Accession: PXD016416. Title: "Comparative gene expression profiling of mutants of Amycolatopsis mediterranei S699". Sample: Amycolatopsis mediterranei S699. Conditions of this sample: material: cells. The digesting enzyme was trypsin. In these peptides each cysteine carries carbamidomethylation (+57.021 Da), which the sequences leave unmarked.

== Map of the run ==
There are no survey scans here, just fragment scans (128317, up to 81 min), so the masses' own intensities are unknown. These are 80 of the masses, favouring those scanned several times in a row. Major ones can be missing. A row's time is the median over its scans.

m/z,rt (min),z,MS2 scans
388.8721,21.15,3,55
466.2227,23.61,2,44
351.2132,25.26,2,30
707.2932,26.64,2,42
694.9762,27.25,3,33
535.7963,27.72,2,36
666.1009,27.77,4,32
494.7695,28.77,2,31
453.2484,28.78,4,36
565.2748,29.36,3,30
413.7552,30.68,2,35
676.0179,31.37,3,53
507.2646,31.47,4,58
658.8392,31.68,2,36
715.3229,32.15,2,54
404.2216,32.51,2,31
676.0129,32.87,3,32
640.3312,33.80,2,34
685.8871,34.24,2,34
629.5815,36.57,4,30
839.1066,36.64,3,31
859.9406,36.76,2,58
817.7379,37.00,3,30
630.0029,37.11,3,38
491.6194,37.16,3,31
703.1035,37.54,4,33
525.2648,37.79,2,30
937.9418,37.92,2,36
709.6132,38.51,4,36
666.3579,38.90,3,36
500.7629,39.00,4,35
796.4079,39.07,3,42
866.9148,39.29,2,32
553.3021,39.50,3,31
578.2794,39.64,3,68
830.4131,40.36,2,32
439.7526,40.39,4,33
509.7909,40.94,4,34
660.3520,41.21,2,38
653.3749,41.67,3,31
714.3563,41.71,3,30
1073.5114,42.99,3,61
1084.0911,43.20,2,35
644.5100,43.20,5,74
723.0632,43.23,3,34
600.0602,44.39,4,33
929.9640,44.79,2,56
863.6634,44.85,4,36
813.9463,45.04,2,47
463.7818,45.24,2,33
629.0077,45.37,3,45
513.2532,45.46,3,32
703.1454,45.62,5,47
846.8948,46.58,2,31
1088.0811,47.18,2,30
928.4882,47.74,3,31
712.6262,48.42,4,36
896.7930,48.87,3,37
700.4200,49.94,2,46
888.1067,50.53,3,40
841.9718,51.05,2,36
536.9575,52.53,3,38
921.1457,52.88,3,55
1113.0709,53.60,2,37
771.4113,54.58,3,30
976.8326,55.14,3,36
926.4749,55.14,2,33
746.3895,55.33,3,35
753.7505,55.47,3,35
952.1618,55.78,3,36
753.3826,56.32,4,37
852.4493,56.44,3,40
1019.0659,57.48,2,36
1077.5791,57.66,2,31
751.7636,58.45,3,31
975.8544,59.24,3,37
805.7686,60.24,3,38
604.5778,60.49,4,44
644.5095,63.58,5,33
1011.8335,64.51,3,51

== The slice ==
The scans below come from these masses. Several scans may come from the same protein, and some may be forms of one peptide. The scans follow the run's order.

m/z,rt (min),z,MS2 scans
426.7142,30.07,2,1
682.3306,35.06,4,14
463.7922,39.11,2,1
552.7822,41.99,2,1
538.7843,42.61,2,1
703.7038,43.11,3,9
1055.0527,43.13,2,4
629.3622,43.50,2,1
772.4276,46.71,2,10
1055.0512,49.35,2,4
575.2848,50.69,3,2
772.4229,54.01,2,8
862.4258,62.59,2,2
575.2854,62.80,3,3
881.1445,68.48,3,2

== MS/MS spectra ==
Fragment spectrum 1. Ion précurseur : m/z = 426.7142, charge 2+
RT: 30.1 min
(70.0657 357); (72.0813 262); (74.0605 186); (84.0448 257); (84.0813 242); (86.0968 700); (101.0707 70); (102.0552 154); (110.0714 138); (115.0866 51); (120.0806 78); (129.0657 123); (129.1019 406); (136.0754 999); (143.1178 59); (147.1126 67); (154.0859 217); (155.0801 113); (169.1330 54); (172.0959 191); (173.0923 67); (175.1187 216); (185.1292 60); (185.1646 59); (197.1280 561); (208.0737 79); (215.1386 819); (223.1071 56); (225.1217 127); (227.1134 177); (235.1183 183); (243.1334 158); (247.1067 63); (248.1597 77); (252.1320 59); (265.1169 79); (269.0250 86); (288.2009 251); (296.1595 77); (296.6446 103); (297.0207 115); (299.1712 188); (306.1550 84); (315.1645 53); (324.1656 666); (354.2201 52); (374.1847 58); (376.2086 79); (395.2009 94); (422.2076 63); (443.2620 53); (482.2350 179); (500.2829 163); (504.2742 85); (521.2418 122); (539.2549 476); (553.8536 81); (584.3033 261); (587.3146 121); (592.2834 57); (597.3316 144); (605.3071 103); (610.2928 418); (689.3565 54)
Best match: ELAGSAPHA
Certainty: 99%
From: ATP/GTP-binding protein (RAM_26835, A0A9R0UAH5)
Labelled peaks: P immonium at 70.0657; E-H2O immonium at 84.0448; L/I immonium at 86.0968; AG-CO internal at 101.0707; a(1) at 102.0552; H immonium at 110.0714; AG internal at 129.0657; LA internal at 185.1292; a(2) at 215.1386; b(2)-H2O at 225.1217; y(2) at 227.1134; PH internal at 235.1183; b(2) at 243.1334; b(3)-H2O at 296.1595; y(7)-H2O^2 at 296.6446; y(3)-H2O at 306.1550; y(3) at 324.1656; y(4) at 395.2009; y(5) at 482.2350; y(6)-H2O at 521.2418; y(6) at 539.2549; y(7)-H2O at 592.2834; y(7) at 610.2928

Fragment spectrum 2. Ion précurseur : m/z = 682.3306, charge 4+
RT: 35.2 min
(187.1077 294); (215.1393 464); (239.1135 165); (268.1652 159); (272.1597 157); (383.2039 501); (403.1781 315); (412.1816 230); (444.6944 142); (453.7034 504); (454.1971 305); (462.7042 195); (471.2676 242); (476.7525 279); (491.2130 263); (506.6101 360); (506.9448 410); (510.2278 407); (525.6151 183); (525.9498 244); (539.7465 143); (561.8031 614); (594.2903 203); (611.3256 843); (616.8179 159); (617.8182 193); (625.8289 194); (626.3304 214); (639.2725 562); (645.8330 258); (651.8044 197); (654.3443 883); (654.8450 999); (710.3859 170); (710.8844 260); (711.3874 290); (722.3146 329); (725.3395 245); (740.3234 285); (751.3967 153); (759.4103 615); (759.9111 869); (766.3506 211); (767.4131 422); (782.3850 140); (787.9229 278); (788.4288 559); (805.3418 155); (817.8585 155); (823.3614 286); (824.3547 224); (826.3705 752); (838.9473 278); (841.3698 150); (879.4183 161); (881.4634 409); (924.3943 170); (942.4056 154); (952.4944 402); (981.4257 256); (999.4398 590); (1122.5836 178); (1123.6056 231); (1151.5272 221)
Best match: unidentified

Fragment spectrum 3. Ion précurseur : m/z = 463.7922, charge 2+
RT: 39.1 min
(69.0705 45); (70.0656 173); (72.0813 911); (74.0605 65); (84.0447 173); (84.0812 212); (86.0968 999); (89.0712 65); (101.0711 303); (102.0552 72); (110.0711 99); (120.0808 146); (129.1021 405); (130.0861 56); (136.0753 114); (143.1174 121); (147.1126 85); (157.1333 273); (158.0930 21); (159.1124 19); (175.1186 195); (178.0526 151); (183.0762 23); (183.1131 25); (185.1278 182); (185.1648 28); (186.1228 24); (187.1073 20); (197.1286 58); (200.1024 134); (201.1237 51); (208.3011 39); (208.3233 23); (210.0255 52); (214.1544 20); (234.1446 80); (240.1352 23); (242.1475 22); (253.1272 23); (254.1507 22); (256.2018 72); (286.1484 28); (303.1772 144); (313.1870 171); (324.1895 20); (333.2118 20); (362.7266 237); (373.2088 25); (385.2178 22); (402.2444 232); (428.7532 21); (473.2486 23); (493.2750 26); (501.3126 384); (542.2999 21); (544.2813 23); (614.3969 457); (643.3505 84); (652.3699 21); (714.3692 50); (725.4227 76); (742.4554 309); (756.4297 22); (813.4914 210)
Best match: IAQLVVQR
Certainty: 99%
From: Deoxyuridine 5'-triphosphate nucleotidohydrolase (dut, A0A9R0U7V3)
Labelled peaks: V immonium at 72.0813; Q-NH3 immonium at 84.0447; L/I immonium at 86.0968; Q immonium at 101.0711; a(2) at 157.1333; y(1)-NH3 at 158.0930; y(1) at 175.1186; b(2) at 185.1278; AQ internal at 200.1024; QL-CO internal at 214.1544; QL internal at 242.1475; y(2)-NH3 at 286.1484; y(2) at 303.1772; b(3) at 313.1870; y(3)-NH3 at 385.2178; y(3) at 402.2444; y(4) at 501.3126; y(5) at 614.3969; y(6)-NH3 at 725.4227; y(6) at 742.4554; y(7) at 813.4914

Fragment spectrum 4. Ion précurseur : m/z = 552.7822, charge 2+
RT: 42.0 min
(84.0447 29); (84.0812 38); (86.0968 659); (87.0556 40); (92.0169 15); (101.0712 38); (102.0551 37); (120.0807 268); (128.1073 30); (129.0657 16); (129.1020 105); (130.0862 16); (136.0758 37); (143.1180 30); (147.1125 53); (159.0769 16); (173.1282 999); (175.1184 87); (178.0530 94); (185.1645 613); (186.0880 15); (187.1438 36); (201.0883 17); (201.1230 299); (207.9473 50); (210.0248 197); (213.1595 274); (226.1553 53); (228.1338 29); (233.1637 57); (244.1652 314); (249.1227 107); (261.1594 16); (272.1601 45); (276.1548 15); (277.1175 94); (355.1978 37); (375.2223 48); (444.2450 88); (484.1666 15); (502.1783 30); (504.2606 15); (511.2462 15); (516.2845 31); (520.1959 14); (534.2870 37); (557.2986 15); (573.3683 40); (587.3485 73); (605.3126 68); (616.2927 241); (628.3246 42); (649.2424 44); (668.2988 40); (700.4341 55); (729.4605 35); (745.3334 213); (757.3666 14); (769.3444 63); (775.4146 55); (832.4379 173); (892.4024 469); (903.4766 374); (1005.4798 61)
Best match: VLFEGDAEPK
Certainty: 99%
From: YCII-related domain-containing protein (RAM_44365, A0A9R0UDY2)
Labelled peaks: E-H2O immonium at 84.0447; K-NH3 immonium at 84.0812; L/I immonium at 86.0968; E immonium at 102.0551; F immonium at 120.0807; y(1)-H2O at 129.1020; y(1)-NH3 at 130.0862; y(1) at 147.1125; a(2) at 185.1645; AE internal at 201.0883; b(2) at 213.1595; y(2)-H2O at 226.1553; LF-CO internal at 233.1637; y(2) at 244.1652; FE-CO internal at 249.1227; LF internal at 261.1594; FE internal at 277.1175; y(3)-H2O at 355.1978; y(4) at 444.2450; y(6) at 616.2927; y(7) at 745.3334; y(8) at 892.4024; y(9) at 1005.4798
Likely also present: SIAGGLTEVEK (2+), giving b(2) at 201.1230; b(3) at 272.1601; y(2) at 276.1548; y(3) at 375.2223; y(5) at 605.3126; y(7) at 775.4146; y(8) at 832.4379; y(9) at 903.4766

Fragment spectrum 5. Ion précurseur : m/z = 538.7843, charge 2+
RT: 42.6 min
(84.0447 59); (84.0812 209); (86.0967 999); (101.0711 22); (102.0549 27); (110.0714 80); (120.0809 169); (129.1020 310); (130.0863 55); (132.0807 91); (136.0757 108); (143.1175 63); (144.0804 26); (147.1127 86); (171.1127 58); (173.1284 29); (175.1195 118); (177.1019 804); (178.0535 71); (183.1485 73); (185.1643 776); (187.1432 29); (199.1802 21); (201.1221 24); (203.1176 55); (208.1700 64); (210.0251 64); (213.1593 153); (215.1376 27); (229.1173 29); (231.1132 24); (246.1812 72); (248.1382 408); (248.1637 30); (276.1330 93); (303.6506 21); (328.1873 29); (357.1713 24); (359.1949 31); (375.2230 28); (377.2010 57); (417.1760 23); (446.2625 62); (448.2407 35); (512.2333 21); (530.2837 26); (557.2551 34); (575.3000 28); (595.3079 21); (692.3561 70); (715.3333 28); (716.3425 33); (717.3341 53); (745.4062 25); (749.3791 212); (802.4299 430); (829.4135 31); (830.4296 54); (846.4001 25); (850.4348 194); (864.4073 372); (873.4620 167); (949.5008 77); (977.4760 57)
Best match: VIDGPFAETK
Certainty: 99%
From: YCII-related domain-containing protein (RAM_44365, A0A9R0UDY2)
Labelled peaks: E-H2O immonium at 84.0447; K-NH3 immonium at 84.0812; L/I immonium at 86.0967; E immonium at 102.0549; F immonium at 120.0809; y(1)-H2O at 129.1020; y(1)-NH3 at 130.0863; y(1) at 147.1127; a(2) at 185.1643; ID-CO internal at 201.1221; b(2) at 213.1593; ID internal at 229.1173; y(2) at 248.1637; b(3) at 328.1873; y(3)-H2O at 359.1949; y(3) at 377.2010; DGPF internal at 417.1760; y(4) at 448.2407; y(5) at 595.3079; y(6) at 692.3561; y(7) at 749.3791; b(8) at 829.4135; y(8)-H2O at 846.4001; y(8) at 864.4073; y(9) at 977.4760

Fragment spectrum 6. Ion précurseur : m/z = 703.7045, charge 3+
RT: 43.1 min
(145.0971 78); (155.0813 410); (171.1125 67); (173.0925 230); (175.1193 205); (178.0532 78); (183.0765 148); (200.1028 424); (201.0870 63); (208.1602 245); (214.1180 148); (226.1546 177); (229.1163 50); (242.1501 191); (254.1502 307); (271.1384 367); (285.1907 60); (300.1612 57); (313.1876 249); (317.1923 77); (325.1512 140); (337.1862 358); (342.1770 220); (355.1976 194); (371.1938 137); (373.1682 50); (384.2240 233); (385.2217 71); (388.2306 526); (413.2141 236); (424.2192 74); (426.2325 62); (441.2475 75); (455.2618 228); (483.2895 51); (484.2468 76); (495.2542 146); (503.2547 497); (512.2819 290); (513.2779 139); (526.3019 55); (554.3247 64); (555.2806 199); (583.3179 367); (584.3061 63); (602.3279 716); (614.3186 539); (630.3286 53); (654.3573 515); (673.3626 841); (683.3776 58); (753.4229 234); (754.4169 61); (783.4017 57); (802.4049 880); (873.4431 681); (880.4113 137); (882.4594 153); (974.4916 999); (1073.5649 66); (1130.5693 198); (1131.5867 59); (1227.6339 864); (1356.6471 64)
Best match: AQAAAVAAVEPGVTAEAVDAAAR
Certainty: 99%
From: X-Pro dipeptidase (RAM_24805, A0A9R0UA34)
Labelled peaks: TA-CO internal at 145.0971; PG internal at 155.0813; AV internal at 171.1125; TA internal at 173.0925; y(1) at 175.1193; b(2)-NH3 at 183.0765; b(2) at 200.1028; AE internal at 201.0870; AAA internal at 214.1180; VE internal at 229.1163; AAV internal at 242.1501; PGV internal at 254.1502; b(3) at 271.1384; y(3)-NH3 at 300.1612; AAAV internal at 313.1876; y(3) at 317.1923; b(4)-NH3 at 325.1512; y(7)^2 at 337.1862; b(4) at 342.1770; PGVT internal at 355.1976; AAVE internal at 371.1938; a(5) at 385.2217; y(4) at 388.2306; b(5) at 413.2141; PGVTA internal at 426.2325; b(6)-NH3 at 495.2542; y(5) at 503.2547; b(6) at 512.2819; PGVTAE internal at 555.2806; b(7) at 583.3179; y(6)-H2O at 584.3061; y(6) at 602.3279; y(13)^2 at 614.3186; b(8) at 654.3573; y(7) at 673.3626; b(9) at 753.4229; y(8) at 802.4049; y(9) at 873.4431; b(10) at 882.4594; y(10) at 974.4916; y(11) at 1073.5649; y(12) at 1130.5693; y(13) at 1227.6339

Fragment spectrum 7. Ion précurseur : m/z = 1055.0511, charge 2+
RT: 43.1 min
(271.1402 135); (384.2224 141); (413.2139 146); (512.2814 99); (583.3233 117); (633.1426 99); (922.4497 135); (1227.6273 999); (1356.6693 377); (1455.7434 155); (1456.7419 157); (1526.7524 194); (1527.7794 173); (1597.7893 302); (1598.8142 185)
The same neutral mass as scan 6, at another charge and at about the same time. The peaks in common include scan 6's b(3), b(5), b(6), b(7) and y(13).
Best match: AQAAAVAAVEPGVTAEAVDAAAR
Certainty: 90%
From: X-Pro dipeptidase (RAM_24805, A0A9R0UA34)
Labelled peaks: b(3) at 271.1402; b(5) at 413.2139; b(6) at 512.2814; b(7) at 583.3233; y(13) at 1227.6273; y(14) at 1356.6693; y(15) at 1455.7434; y(15)+i at 1456.7419

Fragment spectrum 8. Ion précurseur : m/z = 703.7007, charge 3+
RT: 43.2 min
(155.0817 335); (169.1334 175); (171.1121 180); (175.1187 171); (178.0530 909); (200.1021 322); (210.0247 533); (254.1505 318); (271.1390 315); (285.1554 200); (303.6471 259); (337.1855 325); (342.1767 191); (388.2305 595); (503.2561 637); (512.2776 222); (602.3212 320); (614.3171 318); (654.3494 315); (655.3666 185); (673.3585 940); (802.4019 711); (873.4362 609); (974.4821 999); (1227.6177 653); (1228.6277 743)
The same neutral mass as scan 7, at another charge and at about the same time. The peaks in common include that scan's b(3), b(6) and y(13).
Best match: AQAAAVAAVEPGVTAEAVDAAAR
Certainty: 99%
From: X-Pro dipeptidase (RAM_24805, A0A9R0UA34)
Labelled peaks: PG internal at 155.0817; AV internal at 171.1121; y(1) at 175.1187; b(2) at 200.1021; PGV internal at 254.1505; b(3) at 271.1390; y(7)^2 at 337.1855; b(4) at 342.1767; y(4) at 388.2305; y(5) at 503.2561; b(6) at 512.2776; y(6) at 602.3212; y(13)^2 at 614.3171; b(8) at 654.3494; y(7) at 673.3585; y(8) at 802.4019; y(9) at 873.4362; y(10) at 974.4821; y(13) at 1227.6177; y(13)+i at 1228.6277

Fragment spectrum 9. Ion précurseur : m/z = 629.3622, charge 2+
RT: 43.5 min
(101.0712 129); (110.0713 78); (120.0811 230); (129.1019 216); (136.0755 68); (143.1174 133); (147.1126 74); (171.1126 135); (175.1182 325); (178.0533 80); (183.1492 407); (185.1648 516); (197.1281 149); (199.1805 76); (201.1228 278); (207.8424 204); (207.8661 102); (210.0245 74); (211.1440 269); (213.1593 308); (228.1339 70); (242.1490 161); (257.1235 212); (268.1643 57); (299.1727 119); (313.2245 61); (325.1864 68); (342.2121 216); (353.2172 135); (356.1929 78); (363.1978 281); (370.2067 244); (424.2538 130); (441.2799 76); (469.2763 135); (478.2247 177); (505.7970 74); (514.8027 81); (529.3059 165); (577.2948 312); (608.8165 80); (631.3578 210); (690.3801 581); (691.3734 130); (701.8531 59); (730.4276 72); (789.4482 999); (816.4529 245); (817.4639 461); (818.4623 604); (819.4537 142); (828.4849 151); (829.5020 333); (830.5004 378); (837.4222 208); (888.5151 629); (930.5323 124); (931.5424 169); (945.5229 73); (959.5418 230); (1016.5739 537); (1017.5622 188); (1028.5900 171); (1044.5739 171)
Best match: GALGAVVLVDTSR
Certainty: 99%
From: ATP/GTP-binding protein (RAM_26835, A0A9R0UAH5)
Labelled peaks: a(2) at 101.0712; y(1) at 175.1182; GAV internal at 228.1339; b(3) at 242.1490; b(4) at 299.1727; a(5) at 342.2121; y(3) at 363.1978; b(5) at 370.2067; a(6) at 441.2799; b(6) at 469.2763; y(4) at 478.2247; y(5) at 577.2948; y(6) at 690.3801; y(7) at 789.4482; y(8) at 888.5151; y(9) at 959.5418; y(10) at 1016.5739

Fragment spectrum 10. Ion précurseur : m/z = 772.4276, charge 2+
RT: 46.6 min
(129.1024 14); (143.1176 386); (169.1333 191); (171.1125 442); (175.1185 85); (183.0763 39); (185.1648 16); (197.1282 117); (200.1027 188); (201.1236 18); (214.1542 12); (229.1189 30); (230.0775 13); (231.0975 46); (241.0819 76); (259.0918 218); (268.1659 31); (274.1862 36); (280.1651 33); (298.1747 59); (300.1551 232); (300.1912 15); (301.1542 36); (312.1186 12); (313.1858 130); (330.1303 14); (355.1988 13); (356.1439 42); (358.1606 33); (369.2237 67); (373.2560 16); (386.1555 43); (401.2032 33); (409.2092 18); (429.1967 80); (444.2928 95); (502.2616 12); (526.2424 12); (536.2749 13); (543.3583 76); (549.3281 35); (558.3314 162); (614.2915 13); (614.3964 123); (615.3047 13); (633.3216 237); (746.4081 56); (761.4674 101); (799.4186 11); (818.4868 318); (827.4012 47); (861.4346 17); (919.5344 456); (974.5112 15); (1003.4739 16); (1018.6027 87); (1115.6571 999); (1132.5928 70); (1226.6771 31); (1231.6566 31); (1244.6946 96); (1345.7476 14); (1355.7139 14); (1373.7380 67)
Best match: AVEEPVTGFAVAVVR
Certainty: 99%
From: tRNA adenosine deaminase-associated protein (RAM_45975, A0A9R0P7I3)
Labelled peaks: a(2) at 143.1176; PV-CO internal at 169.1333; b(2) at 171.1125; y(1) at 175.1185; PV internal at 197.1282; VT internal at 201.1236; VE internal at 229.1189; EE-CO internal at 231.0975; EE-H2O internal at 241.0819; EE internal at 259.0918; y(2) at 274.1862; PVT-H2O internal at 280.1651; PVT internal at 298.1747; b(3) at 300.1551; PVTG internal at 355.1988; EEP internal at 356.1439; VEE internal at 358.1606; y(3) at 373.2560; a(4) at 401.2032; b(4) at 429.1967; y(4) at 444.2928; PVTGF internal at 502.2616; y(5) at 543.3583; y(11)-H2O^2 at 549.3281; y(11)^2 at 558.3314; y(6) at 614.3964; y(7) at 761.4674; y(8) at 818.4868; y(9) at 919.5344; y(10) at 1018.6027; y(11) at 1115.6571; y(12)-H2O at 1226.6771; y(12) at 1244.6946; y(13) at 1373.7380
Likely also present: AQLVSALDLPPYEK (2+), giving b(2) at 200.1027; b(3) at 313.1858; y(5) at 633.3216; y(6) at 746.4081; y(7) at 861.4346; y(8) at 974.5112; y(10) at 1132.5928; y(11) at 1231.6566

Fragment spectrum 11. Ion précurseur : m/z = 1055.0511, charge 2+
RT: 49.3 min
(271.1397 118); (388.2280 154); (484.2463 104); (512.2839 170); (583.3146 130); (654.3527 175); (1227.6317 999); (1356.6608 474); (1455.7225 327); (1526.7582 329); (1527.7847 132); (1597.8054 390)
The same precursor as scan 7, but 6 min later. Recurring here: scan 7's b(3), b(6), b(7), y(13), y(14) and y(15).
Best match: AQAAAVAAVEPGVTAEAVDAAAR
Certainty: 90%
From: X-Pro dipeptidase (RAM_24805, A0A9R0UA34)
Labelled peaks: b(3) at 271.1397; y(4) at 388.2280; b(6) at 512.2839; b(7) at 583.3146; b(8) at 654.3527; y(13) at 1227.6317; y(14) at 1356.6608; y(15) at 1455.7225; y(16) at 1526.7582; y(17) at 1597.8054

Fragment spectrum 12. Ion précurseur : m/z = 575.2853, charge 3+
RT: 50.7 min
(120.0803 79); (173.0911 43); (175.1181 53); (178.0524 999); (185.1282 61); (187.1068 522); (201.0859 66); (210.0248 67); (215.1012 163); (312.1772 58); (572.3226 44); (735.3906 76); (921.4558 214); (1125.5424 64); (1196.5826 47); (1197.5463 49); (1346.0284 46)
Best match: DVIAEAGFGEYFIHR
Certainty: 99%
From: X-Pro dipeptidase (RAM_24805, A0A9R0UA34)
Labelled peaks: F immonium at 120.0803; AE-CO internal at 173.0911; y(1) at 175.1181; IA internal at 185.1282; a(2) at 187.1068; AE internal at 201.0859; b(2) at 215.1012; y(2) at 312.1772; y(4) at 572.3226; y(5) at 735.3906; y(7) at 921.4558; y(9) at 1125.5424; y(10) at 1196.5826

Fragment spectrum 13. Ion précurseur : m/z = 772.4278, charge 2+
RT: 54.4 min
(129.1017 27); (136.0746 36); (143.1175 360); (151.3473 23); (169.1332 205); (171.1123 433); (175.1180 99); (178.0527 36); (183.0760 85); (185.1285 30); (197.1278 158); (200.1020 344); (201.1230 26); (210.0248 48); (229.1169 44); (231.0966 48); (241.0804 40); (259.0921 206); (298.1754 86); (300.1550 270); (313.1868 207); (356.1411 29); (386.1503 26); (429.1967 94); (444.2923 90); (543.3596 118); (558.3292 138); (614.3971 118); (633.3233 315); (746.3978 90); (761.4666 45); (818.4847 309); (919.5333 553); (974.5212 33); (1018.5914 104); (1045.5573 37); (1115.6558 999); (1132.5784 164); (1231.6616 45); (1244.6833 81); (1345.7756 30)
Same precursor as scan 10, but 8 min later. Shared peaks include scan 10's y(6), y(7), y(8), y(9), y(10), y(11), y(11)^2 and y(12).
Best match: AVEEPVTGFAVAVVR
Certainty: 99%
From: tRNA adenosine deaminase-associated protein (RAM_45975, A0A9R0P7I3)
Labelled peaks: a(2) at 143.1175; PV-CO internal at 169.1332; b(2) at 171.1123; y(1) at 175.1180; PV internal at 197.1278; VT internal at 201.1230; VE internal at 229.1169; EE-CO internal at 231.0966; EE-H2O internal at 241.0804; EE internal at 259.0921; PVT internal at 298.1754; b(3) at 300.1550; EEP internal at 356.1411; b(4) at 429.1967; y(4) at 444.2923; y(5) at 543.3596; y(11)^2 at 558.3292; y(6) at 614.3971; y(7) at 761.4666; y(8) at 818.4847; y(9) at 919.5333; y(10) at 1018.5914; y(11) at 1115.6558; y(12) at 1244.6833
Likely also present: AQLVSALDLPPYEK (2+), giving b(2) at 200.1020; b(3) at 313.1868; y(5) at 633.3233; y(8) at 974.5212; y(9) at 1045.5573; y(10) at 1132.5784

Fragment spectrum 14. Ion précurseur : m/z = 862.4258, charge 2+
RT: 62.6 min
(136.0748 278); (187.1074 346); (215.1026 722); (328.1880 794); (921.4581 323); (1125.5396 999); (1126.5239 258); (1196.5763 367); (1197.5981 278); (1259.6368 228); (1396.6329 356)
The same neutral mass as scan 12, at another charge, but 12 min later. Recurring here: that scan's b(2), y(7), y(9) and y(10).
Best match: DVIAEAGFGEYFIHR
Certainty: 90%
From: X-Pro dipeptidase (RAM_24805, A0A9R0UA34)
Labelled peaks: Y immonium at 136.0748; a(2) at 187.1074; b(2) at 215.1026; b(3) at 328.1880; y(7) at 921.4581; y(9) at 1125.5396; y(10) at 1196.5763

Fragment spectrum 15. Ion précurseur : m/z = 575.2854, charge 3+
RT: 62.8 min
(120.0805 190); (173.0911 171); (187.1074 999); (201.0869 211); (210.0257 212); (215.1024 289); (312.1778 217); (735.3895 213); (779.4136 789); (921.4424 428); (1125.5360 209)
The same precursor as scan 12, but 12 min later. The peaks in common include that scan's b(2), y(2), y(5), y(7) and y(9).
Best match: DVIAEAGFGEYFIHR
Certainty: 90%
From: X-Pro dipeptidase (RAM_24805, A0A9R0UA34)
Labelled peaks: F immonium at 120.0805; AE-CO internal at 173.0911; a(2) at 187.1074; AE internal at 201.0869; b(2) at 215.1024; y(2) at 312.1778; y(5) at 735.3895; y(7) at 921.4424; y(9) at 1125.5360

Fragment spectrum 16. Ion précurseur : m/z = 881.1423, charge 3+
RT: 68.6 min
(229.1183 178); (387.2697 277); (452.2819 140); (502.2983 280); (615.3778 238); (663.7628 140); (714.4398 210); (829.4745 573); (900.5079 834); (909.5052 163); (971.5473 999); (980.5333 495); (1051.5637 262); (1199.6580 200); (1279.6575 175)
Best match: GPALLLSDAAAALDYDIAADVLDVLR
Certainty: 90%
From: tRNA adenosine deaminase-associated protein (RAM_45975, A0A9R0P7I3)
Labelled peaks: LD internal at 229.1183; y(3) at 387.2697; b(5) at 452.2819; y(4) at 502.2983; y(5) at 615.3778; y(6) at 714.4398; y(7) at 829.4745; y(8) at 900.5079; b(10) at 909.5052; y(9) at 971.5473; b(11) at 980.5333; b(12) at 1051.5637; y(11) at 1199.6580

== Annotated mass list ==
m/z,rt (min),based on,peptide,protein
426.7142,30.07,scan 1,ELAGSAPHA,ATP/GTP-binding protein (A0A9R0UAH5)
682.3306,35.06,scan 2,no label,-
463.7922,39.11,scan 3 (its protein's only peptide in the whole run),IAQLVVQR,dut (rests on one peptide)
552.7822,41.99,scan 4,VLFEGDAEPK,YCII-related domain-containing protein (A0A9R0UDY2)
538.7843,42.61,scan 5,VIDGPFAETK,YCII-related domain-containing protein (A0A9R0UDY2)
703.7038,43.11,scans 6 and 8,AQAAAVAAVEPGVTAEAVDAAAR,X-Pro dipeptidase (A0A9R0UA34)
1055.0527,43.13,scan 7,AQAAAVAAVEPGVTAEAVDAAAR,X-Pro dipeptidase (A0A9R0UA34)
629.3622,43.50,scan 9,GALGAVVLVDTSR,ATP/GTP-binding protein (A0A9R0UAH5)
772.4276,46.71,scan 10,AVEEPVTGFAVAVVR,tRNA adenosine deaminase-associated protein (A0A9R0P7I3)
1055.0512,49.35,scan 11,AQAAAVAAVEPGVTAEAVDAAAR,X-Pro dipeptidase (A0A9R0UA34)
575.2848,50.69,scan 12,DVIAEAGFGEYFIHR,X-Pro dipeptidase (A0A9R0UA34)
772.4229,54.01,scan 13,AVEEPVTGFAVAVVR,tRNA adenosine deaminase-associated protein (A0A9R0P7I3)
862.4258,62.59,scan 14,DVIAEAGFGEYFIHR,X-Pro dipeptidase (A0A9R0UA34)
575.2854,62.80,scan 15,DVIAEAGFGEYFIHR,X-Pro dipeptidase (A0A9R0UA34)
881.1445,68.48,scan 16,GPALLLSDAAAALDYDIAADVLDVLR,tRNA adenosine deaminase-associated protein (A0A9R0P7I3)

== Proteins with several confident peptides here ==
- Scans 1 and 9: 2 peptides of ATP/GTP-binding protein (RAM_26835, A0A9R0UAH5). These scans cover residues 104-116 and 200-208 of its 208 residues.
- Scans 4 and 5: 2 peptides of YCII-related domain-containing protein (RAM_44365, A0A9R0UDY2). These scans cover residues 56-75 of its 116 residues.
- Scans 6, 7, 8, 11, 12, 14 and 15: 2 peptides of X-Pro dipeptidase (RAM_24805, A0A9R0UA34). These scans cover residues 272-309 of its 380 residues.
- Scans 10, 13 and 16: 2 peptides of tRNA adenosine deaminase-associated protein (RAM_45975, A0A9R0P7I3). These scans cover residues 2-16 and 70-95 of its 160 residues.